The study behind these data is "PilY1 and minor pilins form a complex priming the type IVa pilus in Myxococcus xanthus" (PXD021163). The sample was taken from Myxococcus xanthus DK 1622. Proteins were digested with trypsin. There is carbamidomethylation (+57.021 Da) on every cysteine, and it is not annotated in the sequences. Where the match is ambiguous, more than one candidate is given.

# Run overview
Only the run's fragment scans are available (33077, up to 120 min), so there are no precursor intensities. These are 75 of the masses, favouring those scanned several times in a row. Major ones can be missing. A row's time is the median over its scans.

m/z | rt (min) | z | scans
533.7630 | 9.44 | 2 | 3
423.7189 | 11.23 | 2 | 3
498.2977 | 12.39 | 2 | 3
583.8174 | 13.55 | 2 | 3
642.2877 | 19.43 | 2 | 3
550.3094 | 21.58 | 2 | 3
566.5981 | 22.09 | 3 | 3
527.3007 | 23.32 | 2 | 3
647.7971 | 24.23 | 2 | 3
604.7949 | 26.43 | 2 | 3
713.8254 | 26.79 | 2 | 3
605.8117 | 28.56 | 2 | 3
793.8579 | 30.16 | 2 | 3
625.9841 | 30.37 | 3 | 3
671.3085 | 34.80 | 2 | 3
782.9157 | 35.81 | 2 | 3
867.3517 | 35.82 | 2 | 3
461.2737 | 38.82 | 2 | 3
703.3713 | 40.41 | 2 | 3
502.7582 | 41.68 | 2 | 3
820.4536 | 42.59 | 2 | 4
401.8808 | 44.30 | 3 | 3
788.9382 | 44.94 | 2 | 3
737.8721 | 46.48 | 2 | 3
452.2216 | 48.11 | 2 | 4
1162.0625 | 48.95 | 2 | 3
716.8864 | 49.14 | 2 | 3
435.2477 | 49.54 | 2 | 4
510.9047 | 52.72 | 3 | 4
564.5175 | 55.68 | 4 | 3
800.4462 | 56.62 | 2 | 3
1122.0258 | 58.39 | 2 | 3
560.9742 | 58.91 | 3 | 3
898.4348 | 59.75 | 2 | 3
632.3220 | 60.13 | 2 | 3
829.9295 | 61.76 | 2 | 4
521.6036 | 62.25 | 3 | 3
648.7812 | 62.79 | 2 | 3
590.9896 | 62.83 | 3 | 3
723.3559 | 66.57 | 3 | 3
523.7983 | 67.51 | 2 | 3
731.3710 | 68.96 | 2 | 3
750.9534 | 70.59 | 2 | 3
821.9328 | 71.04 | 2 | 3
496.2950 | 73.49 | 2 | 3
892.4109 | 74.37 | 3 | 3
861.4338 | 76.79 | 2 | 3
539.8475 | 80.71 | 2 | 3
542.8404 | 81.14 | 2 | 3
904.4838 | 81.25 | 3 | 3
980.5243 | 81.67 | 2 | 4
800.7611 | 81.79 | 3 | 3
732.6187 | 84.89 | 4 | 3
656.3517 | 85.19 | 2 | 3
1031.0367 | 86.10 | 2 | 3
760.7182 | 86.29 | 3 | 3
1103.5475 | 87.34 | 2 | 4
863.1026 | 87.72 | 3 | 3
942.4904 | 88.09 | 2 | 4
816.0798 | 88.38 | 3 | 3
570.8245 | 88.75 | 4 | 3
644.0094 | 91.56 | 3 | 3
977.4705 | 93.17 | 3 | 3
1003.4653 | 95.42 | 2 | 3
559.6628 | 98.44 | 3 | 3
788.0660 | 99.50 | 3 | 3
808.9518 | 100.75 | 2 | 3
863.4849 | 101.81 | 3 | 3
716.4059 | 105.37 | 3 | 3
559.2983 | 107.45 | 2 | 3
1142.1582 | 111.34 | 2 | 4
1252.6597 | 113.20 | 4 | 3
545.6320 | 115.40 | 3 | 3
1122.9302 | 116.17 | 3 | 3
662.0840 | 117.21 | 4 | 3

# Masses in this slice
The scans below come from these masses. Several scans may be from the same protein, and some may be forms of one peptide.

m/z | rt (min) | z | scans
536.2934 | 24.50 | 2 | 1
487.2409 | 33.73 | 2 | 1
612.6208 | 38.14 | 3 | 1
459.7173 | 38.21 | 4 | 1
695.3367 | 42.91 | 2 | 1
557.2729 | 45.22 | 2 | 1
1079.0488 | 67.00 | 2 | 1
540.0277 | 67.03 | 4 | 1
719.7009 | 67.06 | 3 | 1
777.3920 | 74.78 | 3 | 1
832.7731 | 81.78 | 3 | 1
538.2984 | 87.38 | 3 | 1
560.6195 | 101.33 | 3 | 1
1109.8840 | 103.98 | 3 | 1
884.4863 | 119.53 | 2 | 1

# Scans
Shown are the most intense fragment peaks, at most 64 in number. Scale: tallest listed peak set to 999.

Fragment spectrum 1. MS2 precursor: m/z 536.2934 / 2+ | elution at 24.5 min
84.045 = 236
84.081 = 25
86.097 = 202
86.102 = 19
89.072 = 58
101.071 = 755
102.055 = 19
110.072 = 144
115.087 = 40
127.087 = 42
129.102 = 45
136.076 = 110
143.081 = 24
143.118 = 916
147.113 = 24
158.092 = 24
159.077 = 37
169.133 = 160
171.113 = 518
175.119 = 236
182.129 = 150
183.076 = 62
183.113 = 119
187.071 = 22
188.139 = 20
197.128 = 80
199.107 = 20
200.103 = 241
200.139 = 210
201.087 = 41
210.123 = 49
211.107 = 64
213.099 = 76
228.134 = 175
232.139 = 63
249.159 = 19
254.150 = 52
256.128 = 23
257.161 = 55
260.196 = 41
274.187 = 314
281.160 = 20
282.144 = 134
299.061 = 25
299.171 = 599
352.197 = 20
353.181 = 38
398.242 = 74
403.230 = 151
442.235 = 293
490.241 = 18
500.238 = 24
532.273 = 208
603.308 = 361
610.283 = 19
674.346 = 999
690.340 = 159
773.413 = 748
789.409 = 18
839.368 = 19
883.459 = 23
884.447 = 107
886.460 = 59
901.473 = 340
Interpretation: AVQVAAEEVR
Match probability: 99%
Fragment annotation: 84.045 (immonium E-H2O) | 101.071 (immonium Q) | 102.055 (immonium E) | 115.087 (int(AA-CO)) | 143.081 (int(AA)) | 143.118 (a2+) | 158.092 (y1-NH3+) | 171.113 (b2+) | 175.119 (y1+) | 183.076 (int(AE-H2O)) | 200.139 (int(VQ-CO)) | 201.087 (int(AE)) | 228.134 (int(VQ)) | 257.161 (y2-NH3+) | 274.187 (y2+) | 281.160 (b3-H2O+) | 282.144 (b3-NH3+) | 299.171 (b3+) | 398.242 (b4+) | 403.230 (y3+) | 442.235 (y8-H2O++) | 532.273 (y4+) | 603.308 (y5+) | 674.346 (y6+) | 773.413 (y7+) | 883.459 (y8-H2O+) | 884.447 (y8-NH3+) | 901.473 (y8+)

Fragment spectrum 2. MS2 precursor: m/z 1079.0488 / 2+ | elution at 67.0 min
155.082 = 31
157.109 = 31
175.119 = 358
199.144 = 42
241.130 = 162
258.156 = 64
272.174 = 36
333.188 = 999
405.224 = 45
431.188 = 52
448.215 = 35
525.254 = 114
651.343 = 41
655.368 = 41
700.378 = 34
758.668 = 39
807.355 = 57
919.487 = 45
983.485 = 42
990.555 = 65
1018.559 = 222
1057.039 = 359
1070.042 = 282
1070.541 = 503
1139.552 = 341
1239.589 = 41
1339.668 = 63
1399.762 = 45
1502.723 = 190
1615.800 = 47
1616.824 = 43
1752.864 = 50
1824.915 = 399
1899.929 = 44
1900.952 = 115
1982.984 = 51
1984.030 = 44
Interpretation: TRFHLYTVPGQVFYDASR
Match probability: 99%
Fragment annotation: 155.082 (int(PG)) | 157.109 (y1-H2O+) | 175.119 (y1+) | 241.130 (b2-NH3+) | 258.156 (b2+) | 333.188 (y3+) | 405.224 (b3+) | 431.188 (y4-NH3+) | 448.215 (y4+) | 525.254 (b4-NH3+) | 655.368 (b5+) | 700.378 (b12++) | 919.487 (b7+) | 983.485 (b17-NH3++) | 990.555 (a8+) | 1018.559 (b8+) | 1070.042 (parent-H2O++) | 1070.541 (parent-NH3++) | 1139.552 (y10+) | 1339.668 (y12+) | 1399.762 (b12+) | 1502.723 (y13+) | 1615.800 (y14+) | 1752.864 (y15+) | 1824.915 (b15+) | 1899.929 (y16+) | 1982.984 (b17+)

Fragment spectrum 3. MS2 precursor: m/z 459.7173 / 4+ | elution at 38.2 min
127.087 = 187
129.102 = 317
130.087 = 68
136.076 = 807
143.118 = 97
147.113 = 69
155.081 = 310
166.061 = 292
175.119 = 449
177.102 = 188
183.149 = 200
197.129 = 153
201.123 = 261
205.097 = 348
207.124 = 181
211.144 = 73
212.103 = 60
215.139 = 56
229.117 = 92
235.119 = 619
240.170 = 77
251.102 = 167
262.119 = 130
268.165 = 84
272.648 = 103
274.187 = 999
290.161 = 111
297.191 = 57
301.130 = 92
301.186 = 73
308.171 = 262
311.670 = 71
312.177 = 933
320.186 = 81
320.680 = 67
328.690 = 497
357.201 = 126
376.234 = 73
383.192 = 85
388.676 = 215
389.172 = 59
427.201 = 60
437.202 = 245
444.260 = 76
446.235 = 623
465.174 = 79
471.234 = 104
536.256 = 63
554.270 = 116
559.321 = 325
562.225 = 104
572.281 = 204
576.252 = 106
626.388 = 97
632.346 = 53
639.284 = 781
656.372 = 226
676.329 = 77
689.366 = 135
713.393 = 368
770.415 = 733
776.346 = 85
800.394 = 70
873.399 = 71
Interpretation: GLHYTLDYPHPDDHR
Match probability: 99%
Fragment annotation: 136.076 (immonium Y) | 143.118 (a2+) | 175.119 (y1+) | 290.161 (b3-H2O+) | 308.171 (b3+) | 312.177 (y2+) | 388.676 (y6++) | 427.201 (y3+) | 437.202 (y7++) | 465.174 (int(HPDD)) | 471.234 (b4+) | 554.270 (b5-H2O+) | 562.225 (int(PHPDD)) | 572.281 (b5+) | 576.252 (y9++) | 639.284 (y5+) | 776.346 (y6+) | 800.394 (b7+) | 873.399 (y7+)
Probably mixed in: FGGPIGDVR, 2+, precursor 459.25. Ions: 205.097 (b2+) | 262.119 (b3+) | 274.187 (y2+) | 446.235 (y4+) | 559.321 (y5+) | 656.372 (y6+) | 713.393 (y7+) | 770.415 (y8+)

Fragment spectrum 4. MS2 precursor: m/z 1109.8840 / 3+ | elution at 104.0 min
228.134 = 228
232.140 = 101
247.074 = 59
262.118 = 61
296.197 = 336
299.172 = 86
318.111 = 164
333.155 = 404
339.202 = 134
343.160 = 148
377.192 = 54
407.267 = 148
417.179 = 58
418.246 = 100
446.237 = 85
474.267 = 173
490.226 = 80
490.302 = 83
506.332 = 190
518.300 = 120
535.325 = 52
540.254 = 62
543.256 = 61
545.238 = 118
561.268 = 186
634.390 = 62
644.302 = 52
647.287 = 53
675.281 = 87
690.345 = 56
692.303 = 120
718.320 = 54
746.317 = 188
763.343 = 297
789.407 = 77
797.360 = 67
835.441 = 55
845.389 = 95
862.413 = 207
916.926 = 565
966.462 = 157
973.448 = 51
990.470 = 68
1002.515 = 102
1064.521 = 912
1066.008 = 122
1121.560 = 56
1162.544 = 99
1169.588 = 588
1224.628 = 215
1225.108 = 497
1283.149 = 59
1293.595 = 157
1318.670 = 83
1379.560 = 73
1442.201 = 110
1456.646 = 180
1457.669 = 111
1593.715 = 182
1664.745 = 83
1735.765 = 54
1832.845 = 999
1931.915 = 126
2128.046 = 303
Interpretation: AFNIDMAVQPIPVVPAAHYMCGGVVTDLEGR
Match probability: 99%
Fragment annotation: 228.134 (int(NI)) | 232.140 (y2+) | 247.074 (int(DM)) | 262.118 (int(FN)) | 296.197 (int(PVV)) | 299.172 (int(AVQ)) | 318.111 (int(DMA)) | 333.155 (b3+) | 339.202 (int(QPI)) | 343.160 (int(NID)) | 377.192 (int(PAAH)) | 407.267 (int(PIPV)) | 417.179 (int(DMAV)) | 418.246 (a4+) | 446.237 (b4+) | 474.267 (y4+) | 490.226 (int(FNID)) | 506.332 (int(PIPVV)) | 535.325 (int(PVVPAA)) | 540.254 (int(PAAHY)) | 543.256 (b5-H2O+) | 561.268 (b5+) | 675.281 (b6-NH3+) | 690.345 (y6+) | 692.303 (b6+) | 746.317 (b7-NH3+) | 763.343 (b7+) | 789.407 (y7+) | 797.360 (y14++) | 845.389 (b8-NH3+) | 862.413 (b8+) | 916.926 (y17++) | 966.462 (y18++) | 973.448 (b9-NH3+) | 990.470 (b9+) | 1002.515 (y10+) | 1064.521 (y20++) | 1162.544 (y11+) | 1169.588 (y22++) | 1224.628 (y23-H2O++) | 1225.108 (y23-NH3++) | 1283.149 (y24++) | 1293.595 (y12+) | 1318.670 (y25++) | 1456.646 (y13+) | 1593.715 (y14+) | 1664.745 (y15+) | 1735.765 (y16+) | 1832.845 (y17+) | 1931.915 (y18+) | 2128.046 (y20+)

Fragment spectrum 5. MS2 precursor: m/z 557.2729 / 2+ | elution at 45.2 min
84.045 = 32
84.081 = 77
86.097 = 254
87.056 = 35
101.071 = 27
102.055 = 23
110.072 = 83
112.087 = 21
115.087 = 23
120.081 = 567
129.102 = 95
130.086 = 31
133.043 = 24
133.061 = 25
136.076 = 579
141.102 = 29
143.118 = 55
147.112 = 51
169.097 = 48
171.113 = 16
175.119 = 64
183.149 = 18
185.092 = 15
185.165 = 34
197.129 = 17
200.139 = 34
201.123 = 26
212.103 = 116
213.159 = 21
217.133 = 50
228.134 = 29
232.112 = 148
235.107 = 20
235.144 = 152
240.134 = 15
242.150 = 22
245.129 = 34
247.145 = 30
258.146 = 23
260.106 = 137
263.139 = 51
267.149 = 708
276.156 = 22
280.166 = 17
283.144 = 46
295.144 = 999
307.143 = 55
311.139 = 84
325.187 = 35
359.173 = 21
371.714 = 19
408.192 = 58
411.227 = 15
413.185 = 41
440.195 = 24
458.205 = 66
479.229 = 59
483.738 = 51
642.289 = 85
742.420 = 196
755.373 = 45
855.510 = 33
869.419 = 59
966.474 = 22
Interpretation: FPNIYATCK
Match probability: 99%
Fragment annotation: 84.081 (immonium K-NH3) | 86.097 (immonium L/I) | 87.056 (immonium N) | 120.081 (immonium F) | 129.102 (y1-H2O+) | 130.086 (y1-NH3+) | 133.043 (immonium C(cam)) | 136.076 (immonium Y) | 147.112 (y1+) | 217.133 (a2+) | 245.129 (b2+) | 307.143 (y2+) | 325.187 (int(PNI)) | 359.173 (b3+) | 408.192 (y3+) | 479.229 (y4+) | 483.738 (y8++) | 642.289 (y5+) | 755.373 (y6+) | 869.419 (y7+) | 966.474 (y8+)

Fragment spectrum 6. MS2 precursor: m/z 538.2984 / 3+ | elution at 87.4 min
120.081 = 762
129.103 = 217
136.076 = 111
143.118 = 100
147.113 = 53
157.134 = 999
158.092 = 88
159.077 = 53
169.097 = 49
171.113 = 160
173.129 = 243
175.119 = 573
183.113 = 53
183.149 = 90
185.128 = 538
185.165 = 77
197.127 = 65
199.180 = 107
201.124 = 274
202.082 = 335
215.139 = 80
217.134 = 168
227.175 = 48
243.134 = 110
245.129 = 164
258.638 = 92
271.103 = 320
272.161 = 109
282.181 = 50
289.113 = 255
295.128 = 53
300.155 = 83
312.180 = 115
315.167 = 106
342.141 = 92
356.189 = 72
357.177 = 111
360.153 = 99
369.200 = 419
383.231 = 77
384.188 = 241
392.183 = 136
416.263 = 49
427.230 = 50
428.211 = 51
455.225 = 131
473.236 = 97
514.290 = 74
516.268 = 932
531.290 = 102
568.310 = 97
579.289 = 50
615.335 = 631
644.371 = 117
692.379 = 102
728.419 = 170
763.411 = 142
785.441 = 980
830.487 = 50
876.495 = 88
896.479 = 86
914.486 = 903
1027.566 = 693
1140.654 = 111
Interpretation: LASNSLLEGLVFGHR
Match probability: 99%
Fragment annotation: 120.081 (immonium F) | 143.118 (int(GL-CO)) | 157.134 (a2+) | 158.092 (y1-NH3+) | 159.077 (int(AS)) | 171.113 (int(GL)) | 173.129 (int(SL-CO)) | 175.119 (y1+) | 183.113 (int(SL-H2O)) | 185.128 (b2+) | 199.180 (int(LL-CO)) | 201.124 (int(SL)) | 202.082 (int(SN)) | 215.139 (int(LE-CO)) | 227.175 (int(LL)) | 243.134 (int(LE)) | 258.638 (y4++) | 271.103 (int(SNS-H2O)) | 272.161 (b3+) | 289.113 (int(SNS)) | 300.155 (int(LEG)) | 312.180 (y2+) | 315.167 (int(NSL)) | 360.153 (int(ASNS)) | 369.200 (y3+) | 455.225 (b5-H2O+) | 473.236 (b5+) | 514.290 (y9++) | 516.268 (y4+) | 568.310 (b6-H2O+) | 615.335 (y5+) | 728.419 (y6+) | 785.441 (y7+) | 896.479 (y8-H2O+) | 914.486 (y8+) | 1027.566 (y9+) | 1140.654 (y10+)

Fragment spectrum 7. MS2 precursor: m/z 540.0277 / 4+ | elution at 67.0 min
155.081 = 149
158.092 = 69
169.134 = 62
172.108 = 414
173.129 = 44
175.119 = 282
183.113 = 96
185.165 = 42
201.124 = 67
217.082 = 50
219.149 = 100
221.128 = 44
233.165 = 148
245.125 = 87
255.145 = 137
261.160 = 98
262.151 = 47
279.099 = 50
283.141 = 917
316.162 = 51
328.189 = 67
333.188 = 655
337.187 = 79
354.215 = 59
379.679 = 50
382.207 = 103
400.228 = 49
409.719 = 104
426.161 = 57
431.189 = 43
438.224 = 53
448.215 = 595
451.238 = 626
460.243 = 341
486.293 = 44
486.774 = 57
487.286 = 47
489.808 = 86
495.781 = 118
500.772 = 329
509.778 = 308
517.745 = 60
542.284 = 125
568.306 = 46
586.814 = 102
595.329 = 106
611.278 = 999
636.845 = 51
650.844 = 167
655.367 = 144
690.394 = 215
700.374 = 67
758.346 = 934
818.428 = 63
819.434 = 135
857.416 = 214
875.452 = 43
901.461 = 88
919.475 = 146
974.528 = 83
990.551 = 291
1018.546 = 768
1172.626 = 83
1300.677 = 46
The same neutral mass as scan 2, in a different charge state and at about the same time. Recurring here: scan 2's b5+, b7+, b8+, b12++, y1+, y3+ and y4+.
Interpretation: TRFHLYTVPGQVFYDASR
Match probability: 99%
Fragment annotation: 155.081 (int(PG)) | 158.092 (y1-NH3+) | 173.129 (int(TV-CO)) | 175.119 (y1+) | 183.113 (int(TV-H2O)) | 201.124 (int(TV)) | 245.125 (y2-NH3+) | 262.151 (y2+) | 279.099 (int(YD)) | 283.141 (int(PGQ)) | 316.162 (y3-NH3+) | 328.189 (b5++) | 333.188 (y3+) | 379.679 (y6++) | 382.207 (int(VPGQ)) | 409.719 (b6++) | 431.189 (y4-NH3+) | 448.215 (y4+) | 451.238 (b7-H2O++) | 460.243 (b7++) | 500.772 (b8-H2O++) | 509.778 (b8++) | 542.284 (b4+) | 586.814 (b10++) | 611.278 (y5+) | 650.844 (b11++) | 655.367 (b5+) | 700.374 (b12++) | 758.346 (y6+) | 818.428 (b6+) | 857.416 (y7+) | 901.461 (b7-H2O+) | 919.475 (b7+) | 990.551 (a8+) | 1018.546 (b8+) | 1172.626 (b10+) | 1300.677 (b11+)

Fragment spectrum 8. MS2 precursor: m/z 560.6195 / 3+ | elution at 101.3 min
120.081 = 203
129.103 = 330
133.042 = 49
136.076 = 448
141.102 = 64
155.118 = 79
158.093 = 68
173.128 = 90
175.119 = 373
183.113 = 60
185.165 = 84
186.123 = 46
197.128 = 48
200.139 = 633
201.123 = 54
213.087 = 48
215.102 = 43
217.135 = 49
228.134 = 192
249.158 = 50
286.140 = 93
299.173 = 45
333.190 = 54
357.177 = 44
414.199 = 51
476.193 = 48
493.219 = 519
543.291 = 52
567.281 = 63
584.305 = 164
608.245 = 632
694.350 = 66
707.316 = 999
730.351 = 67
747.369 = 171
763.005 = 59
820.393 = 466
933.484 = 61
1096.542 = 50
Interpretation: NIADVAYLIVDCASR
Match probability: 99%
Fragment annotation: 133.042 (immonium C(cam)) | 136.076 (immonium Y) | 158.093 (y1-NH3+) | 175.119 (y1+) | 200.139 (a2+) | 215.102 (int(DV)) | 228.134 (b2+) | 286.140 (int(ADV)) | 299.173 (b3+) | 333.190 (y3+) | 357.177 (int(ADVA)) | 414.199 (b4+) | 476.193 (y4-NH3+) | 493.219 (y4+) | 567.281 (b6-NH3+) | 584.305 (b6+) | 608.245 (y5+) | 707.316 (y6+) | 747.369 (b7+) | 820.393 (y7+) | 933.484 (y8+) | 1096.542 (y9+)

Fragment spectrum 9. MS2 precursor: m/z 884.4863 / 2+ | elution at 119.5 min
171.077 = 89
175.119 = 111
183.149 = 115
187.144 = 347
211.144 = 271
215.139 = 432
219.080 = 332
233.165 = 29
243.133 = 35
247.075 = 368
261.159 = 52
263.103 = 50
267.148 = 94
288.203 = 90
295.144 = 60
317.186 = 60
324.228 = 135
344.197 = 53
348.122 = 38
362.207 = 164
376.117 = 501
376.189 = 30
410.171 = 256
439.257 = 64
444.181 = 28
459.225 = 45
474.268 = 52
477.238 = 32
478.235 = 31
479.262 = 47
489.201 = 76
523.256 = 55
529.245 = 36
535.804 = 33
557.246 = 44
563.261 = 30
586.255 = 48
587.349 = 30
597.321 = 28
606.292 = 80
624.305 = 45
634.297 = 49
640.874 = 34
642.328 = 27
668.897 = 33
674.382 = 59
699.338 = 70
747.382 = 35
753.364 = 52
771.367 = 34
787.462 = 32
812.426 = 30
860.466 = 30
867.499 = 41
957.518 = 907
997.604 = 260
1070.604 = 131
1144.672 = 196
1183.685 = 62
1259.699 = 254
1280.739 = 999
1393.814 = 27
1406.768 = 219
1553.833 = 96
Interpretation: TLFFDFLPLSLGEIR
Match probability: 99%
Fragment annotation: 175.119 (y1+) | 187.144 (a2+) | 215.139 (b2+) | 288.203 (y2+) | 324.228 (int(LPL)) | 344.197 (b3-H2O+) | 362.207 (b3+) | 376.189 (int(DFL)) | 410.171 (int(FFD)) | 474.268 (y4+) | 523.256 (int(LFFD)) | 587.349 (y5+) | 597.321 (int(PLSLGE)) | 606.292 (b5-H2O+) | 624.305 (b5+) | 674.382 (y6+) | 753.364 (b6-H2O+) | 771.367 (b6+) | 787.462 (y7+) | 867.499 (y8-NH3+) | 997.604 (y9+) | 1144.672 (y10+) | 1259.699 (y11+) | 1406.768 (y12+) | 1553.833 (y13+)

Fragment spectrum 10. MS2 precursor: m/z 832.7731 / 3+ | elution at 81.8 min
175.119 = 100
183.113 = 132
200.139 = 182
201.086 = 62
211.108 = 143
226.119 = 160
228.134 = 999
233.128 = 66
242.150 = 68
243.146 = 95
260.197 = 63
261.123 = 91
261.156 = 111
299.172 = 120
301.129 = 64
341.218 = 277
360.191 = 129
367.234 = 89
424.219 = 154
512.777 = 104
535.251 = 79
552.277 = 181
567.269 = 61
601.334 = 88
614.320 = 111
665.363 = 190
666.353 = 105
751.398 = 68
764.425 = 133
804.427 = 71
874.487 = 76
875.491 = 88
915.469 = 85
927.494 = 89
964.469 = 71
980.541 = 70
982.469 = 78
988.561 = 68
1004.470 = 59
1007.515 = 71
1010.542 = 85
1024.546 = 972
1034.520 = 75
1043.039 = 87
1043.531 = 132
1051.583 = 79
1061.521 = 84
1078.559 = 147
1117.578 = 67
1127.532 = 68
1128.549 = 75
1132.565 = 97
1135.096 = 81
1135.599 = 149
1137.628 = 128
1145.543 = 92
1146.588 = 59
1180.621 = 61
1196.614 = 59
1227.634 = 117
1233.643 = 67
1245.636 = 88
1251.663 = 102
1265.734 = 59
Interpretation: INLAEQGYDLNKIPYVIQYNK
Match probability: 99%
Fragment annotation: 200.139 (a2+) | 201.086 (int(AE)) | 211.108 (b2-NH3+) | 228.134 (b2+) | 233.128 (int(PY-CO)) | 243.146 (y2-H2O+) | 261.123 (int(PY)) | 261.156 (y2+) | 341.218 (b3+) | 360.191 (int(PYV)) | 424.219 (y3+) | 512.777 (y8++) | 535.251 (y4-NH3+) | 552.277 (y4+) | 601.334 (int(PYVIQ)) | 665.363 (y5+) | 764.425 (y6+) | 927.494 (y7+) | 1004.470 (b9+) | 1007.515 (y8-NH3+) | 1024.546 (y8+) | 1034.520 (y17-NH3++) | 1043.039 (y17++) | 1078.559 (y18++) | 1135.096 (y19++) | 1135.599 (y19++ M+1) | 1137.628 (y9+) | 1265.734 (y10+)
Probably mixed in: GIAGMHVSAASYVAEATKDYAAALK, 3+, precursor 832.43. Ions: 242.150 (b3+) | 260.197 (y2+) | 299.172 (b4+) | 567.269 (b6+) | 751.398 (y7+) | 980.541 (y9+) | 1051.583 (y10+) | 1145.543 (b12+) | 1180.621 (y11+) | 1251.663 (y12+)

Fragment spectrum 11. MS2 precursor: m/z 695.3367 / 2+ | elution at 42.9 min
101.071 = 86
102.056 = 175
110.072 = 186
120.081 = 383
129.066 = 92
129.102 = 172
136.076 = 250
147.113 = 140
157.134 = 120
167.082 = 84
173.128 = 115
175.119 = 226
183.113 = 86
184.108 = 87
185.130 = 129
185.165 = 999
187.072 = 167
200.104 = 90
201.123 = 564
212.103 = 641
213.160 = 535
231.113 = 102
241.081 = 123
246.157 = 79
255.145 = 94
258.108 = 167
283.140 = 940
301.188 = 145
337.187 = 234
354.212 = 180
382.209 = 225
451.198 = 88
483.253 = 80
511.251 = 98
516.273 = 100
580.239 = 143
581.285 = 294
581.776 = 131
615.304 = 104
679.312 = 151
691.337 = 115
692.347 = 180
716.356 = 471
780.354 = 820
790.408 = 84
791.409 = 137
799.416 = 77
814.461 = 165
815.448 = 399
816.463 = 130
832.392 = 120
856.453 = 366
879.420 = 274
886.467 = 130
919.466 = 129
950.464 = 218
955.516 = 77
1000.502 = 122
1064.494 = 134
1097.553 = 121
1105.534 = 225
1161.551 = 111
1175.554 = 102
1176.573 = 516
Interpretation: DLPNAVTVEEM[Oxidation]R
Match probability: 99%
Fragment annotation: 102.056 (immonium E) | 175.119 (y1+) | 201.123 (a2+) | 283.140 (int(PNA)) | 382.209 (int(PNAV)) | 451.198 (y3+) | 483.253 (a5+) | 511.251 (b5+) | 580.239 (y4+) | 581.285 (y10++) | 679.312 (y5+) | 716.356 (y6-CH4SO+) | 780.354 (y6+) | 879.420 (y7+) | 886.467 (y8-CH4SO+) | 950.464 (y8+) | 1000.502 (y9-CH4SO+) | 1064.494 (y9+) | 1097.553 (y10-CH4SO+) | 1161.551 (y10+)

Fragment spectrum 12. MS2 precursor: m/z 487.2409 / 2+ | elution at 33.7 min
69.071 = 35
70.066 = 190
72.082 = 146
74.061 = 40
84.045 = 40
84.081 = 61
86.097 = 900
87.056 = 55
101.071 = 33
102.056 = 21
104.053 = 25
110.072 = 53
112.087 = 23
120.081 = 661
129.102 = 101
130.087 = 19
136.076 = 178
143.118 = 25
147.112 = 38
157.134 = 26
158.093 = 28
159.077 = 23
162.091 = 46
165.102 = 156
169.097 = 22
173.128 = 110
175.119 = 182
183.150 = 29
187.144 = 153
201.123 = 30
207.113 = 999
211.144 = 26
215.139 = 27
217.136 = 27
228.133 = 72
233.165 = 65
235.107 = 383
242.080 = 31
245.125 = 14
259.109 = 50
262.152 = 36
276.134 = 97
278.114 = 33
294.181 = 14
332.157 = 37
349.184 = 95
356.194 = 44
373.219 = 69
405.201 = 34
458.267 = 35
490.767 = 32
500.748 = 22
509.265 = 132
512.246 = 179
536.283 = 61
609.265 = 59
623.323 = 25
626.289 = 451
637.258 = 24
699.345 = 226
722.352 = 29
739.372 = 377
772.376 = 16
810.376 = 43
Interpretation: SFINYSSR
Match probability: 99%
Fragment annotation: 86.097 (immonium L/I) | 87.056 (immonium N) | 112.087 (immonium R-NH3) | 120.081 (immonium F) | 136.076 (immonium Y) | 158.093 (y1-NH3+) | 175.119 (y1+) | 207.113 (a2+) | 228.133 (int(IN)) | 235.107 (b2+) | 245.125 (y2-NH3+) | 262.152 (y2+) | 278.114 (int(NY)) | 332.157 (y3-NH3+) | 349.184 (y3+) | 512.246 (y4+) | 609.265 (y5-NH3+) | 626.289 (y5+) | 722.352 (y6-NH3+) | 739.372 (y6+)

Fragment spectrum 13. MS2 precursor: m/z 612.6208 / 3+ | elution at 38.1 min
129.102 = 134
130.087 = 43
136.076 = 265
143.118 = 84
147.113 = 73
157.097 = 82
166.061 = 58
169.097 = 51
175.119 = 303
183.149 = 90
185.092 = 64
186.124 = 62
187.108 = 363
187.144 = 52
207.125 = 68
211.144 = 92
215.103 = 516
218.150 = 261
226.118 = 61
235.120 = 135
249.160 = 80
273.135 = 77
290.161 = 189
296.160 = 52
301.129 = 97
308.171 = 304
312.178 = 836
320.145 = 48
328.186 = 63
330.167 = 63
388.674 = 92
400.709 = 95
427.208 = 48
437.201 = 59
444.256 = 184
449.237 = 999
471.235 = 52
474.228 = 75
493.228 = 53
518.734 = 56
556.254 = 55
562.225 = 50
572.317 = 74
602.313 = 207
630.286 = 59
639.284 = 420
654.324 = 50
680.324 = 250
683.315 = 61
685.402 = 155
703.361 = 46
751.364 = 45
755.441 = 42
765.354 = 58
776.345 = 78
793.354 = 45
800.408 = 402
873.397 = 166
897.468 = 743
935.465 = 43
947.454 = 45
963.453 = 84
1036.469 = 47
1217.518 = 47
Same neutral mass as scan 3, at another charge and at about the same time. The peaks in common include scan 3's y1+, y2+, y3+, y5+, y6+, y6++, y7+ and y7++.
Interpretation: GLHYTLDYPHPDDHR
Match probability: 99%
Fragment annotation: 136.076 (immonium Y) | 143.118 (a2+) | 175.119 (y1+) | 290.161 (b3-H2O+) | 308.171 (b3+) | 312.178 (y2+) | 320.145 (y5++) | 330.167 (int(TLD)) | 388.674 (y6++) | 427.208 (y3+) | 437.201 (y7++) | 471.235 (b4+) | 493.228 (int(YTLD)) | 518.734 (y8++) | 562.225 (int(PHPDD)) | 639.284 (y5+) | 683.315 (y11++) | 776.345 (y6+) | 873.397 (y7+) | 935.465 (a8+) | 963.453 (b8+) | 1036.469 (y8+)

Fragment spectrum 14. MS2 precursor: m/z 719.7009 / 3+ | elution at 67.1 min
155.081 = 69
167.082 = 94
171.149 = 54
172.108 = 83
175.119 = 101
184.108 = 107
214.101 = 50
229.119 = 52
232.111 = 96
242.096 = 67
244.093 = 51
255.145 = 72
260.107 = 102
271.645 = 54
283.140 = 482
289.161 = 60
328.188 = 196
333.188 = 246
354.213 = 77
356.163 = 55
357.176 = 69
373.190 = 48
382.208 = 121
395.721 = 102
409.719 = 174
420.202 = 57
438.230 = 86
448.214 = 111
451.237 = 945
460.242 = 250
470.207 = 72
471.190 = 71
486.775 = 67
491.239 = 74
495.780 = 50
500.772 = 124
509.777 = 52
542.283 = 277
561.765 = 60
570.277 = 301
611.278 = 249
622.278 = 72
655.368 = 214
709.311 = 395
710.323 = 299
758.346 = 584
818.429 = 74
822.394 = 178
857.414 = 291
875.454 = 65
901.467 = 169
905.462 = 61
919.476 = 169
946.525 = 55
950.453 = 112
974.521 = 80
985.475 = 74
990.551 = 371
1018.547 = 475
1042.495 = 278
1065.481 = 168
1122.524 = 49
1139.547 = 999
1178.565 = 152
Same neutral mass as scan 7, at another charge and at about the same time. Recurring here: that scan's b8+, b8++, y1+, y3+, y4+, y5+, y6+ and y7+.
Interpretation: TRFHLYTVPGQVFYDASR
Match probability: 99%
Fragment annotation: 155.081 (int(PG)) | 175.119 (y1+) | 271.645 (b4++) | 283.140 (int(PGQ)) | 328.188 (b5++) | 333.188 (y3+) | 382.208 (int(VPGQ)) | 409.719 (b6++) | 420.202 (y7-H2O++) | 448.214 (y4+) | 451.237 (b7-H2O++) | 460.242 (b7++) | 500.772 (b8-H2O++) | 509.777 (b8++) | 542.283 (b4+) | 561.765 (y10-NH3++) | 570.277 (y10++) | 611.278 (y5+) | 655.368 (b5+) | 758.346 (y6+) | 818.429 (b6+) | 857.414 (y7+) | 901.467 (b7-H2O+) | 919.476 (b7+) | 985.475 (y8+) | 990.551 (a8+) | 1018.547 (b8+) | 1042.495 (y9+) | 1122.524 (y10-NH3+) | 1139.547 (y10+)

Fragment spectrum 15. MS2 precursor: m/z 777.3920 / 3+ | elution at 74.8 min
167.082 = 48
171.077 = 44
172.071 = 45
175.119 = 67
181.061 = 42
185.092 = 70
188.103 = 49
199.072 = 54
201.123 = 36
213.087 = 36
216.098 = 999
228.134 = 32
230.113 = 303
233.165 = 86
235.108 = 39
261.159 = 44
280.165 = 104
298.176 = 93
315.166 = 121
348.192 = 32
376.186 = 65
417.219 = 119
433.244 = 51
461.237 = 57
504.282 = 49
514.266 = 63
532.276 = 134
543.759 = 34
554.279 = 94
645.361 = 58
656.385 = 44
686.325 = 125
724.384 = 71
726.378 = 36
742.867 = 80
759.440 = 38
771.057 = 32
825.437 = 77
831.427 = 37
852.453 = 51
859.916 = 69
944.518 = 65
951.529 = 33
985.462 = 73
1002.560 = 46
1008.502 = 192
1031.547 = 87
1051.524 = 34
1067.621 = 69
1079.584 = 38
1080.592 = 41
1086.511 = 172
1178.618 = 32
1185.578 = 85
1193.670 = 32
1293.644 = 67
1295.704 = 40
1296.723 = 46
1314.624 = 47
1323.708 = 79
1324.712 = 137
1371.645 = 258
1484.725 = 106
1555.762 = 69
Interpretation: TNVPSLYAIGEVTCTGLHGANR
Match probability: 99%
Fragment annotation: 167.082 (int(PS-H2O)) | 175.119 (y1+) | 185.092 (int(PS)) | 188.103 (a2+) | 199.072 (b2-NH3+) | 201.123 (int(SL)) | 216.098 (b2+) | 235.108 (int(YA)) | 280.165 (int(PSL-H2O)) | 298.176 (int(PSL)) | 315.166 (b3+) | 348.192 (int(LYA)) | 417.219 (y4+) | 461.237 (int(PSLY)) | 532.276 (int(PSLYA)) | 543.759 (y10++) | 554.279 (y5+) | 645.361 (int(PSLYAI)) | 686.325 (y13++) | 724.384 (y7+) | 742.867 (y14++) | 825.437 (y8+) | 859.916 (y16++) | 985.462 (y9+) | 1008.502 (y19++) | 1086.511 (y10+) | 1185.578 (y11+) | 1314.624 (y12+) | 1371.645 (y13+) | 1484.725 (y14+) | 1555.762 (y15+)

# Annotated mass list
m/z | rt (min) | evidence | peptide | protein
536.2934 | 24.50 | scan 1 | AVQVAAEEVR | nadB
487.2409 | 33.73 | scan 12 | SFINYSSR | mglA
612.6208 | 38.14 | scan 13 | GLHYTLDYPHPDDHR | nadB
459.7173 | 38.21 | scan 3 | GLHYTLDYPHPDDHR | nadB
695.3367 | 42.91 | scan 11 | DLPNAVTVEEM[Oxidation]R | mglA
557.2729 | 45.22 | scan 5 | FPNIYATCK | nadB
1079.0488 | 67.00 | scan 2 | TRFHLYTVPGQVFYDASR | mglA
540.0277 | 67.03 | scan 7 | TRFHLYTVPGQVFYDASR | mglA
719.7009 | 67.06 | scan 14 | TRFHLYTVPGQVFYDASR | mglA
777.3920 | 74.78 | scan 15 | TNVPSLYAIGEVTCTGLHGANR | nadB
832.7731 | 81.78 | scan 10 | INLAEQGYDLNKIPYVIQYNK | mglA
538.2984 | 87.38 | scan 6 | LASNSLLEGLVFGHR | nadB
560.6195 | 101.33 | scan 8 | NIADVAYLIVDCASR | nadB
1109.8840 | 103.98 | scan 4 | AFNIDMAVQPIPVVPAAHYMCGGVVTDLEGR | nadB
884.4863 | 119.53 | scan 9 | TLFFDFLPLSLGEIR | mglA

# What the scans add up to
- Scans 1, 3, 4, 5, 6, 8, 13 and 15: 7 peptides of L-aspartate oxidase (nadB, Q1D3H8). These scans cover residues 316-402, 484-498 and 504-518 of its 529 residues.
- Scans 2, 7, 9, 10, 11, 12 and 14: 5 peptides of Mutual gliding-motility protein MglA (mglA, Q1DB04). These scans cover residues 2-9, 54-68, 72-89, 122-142 and 144-155 of its 195 residues.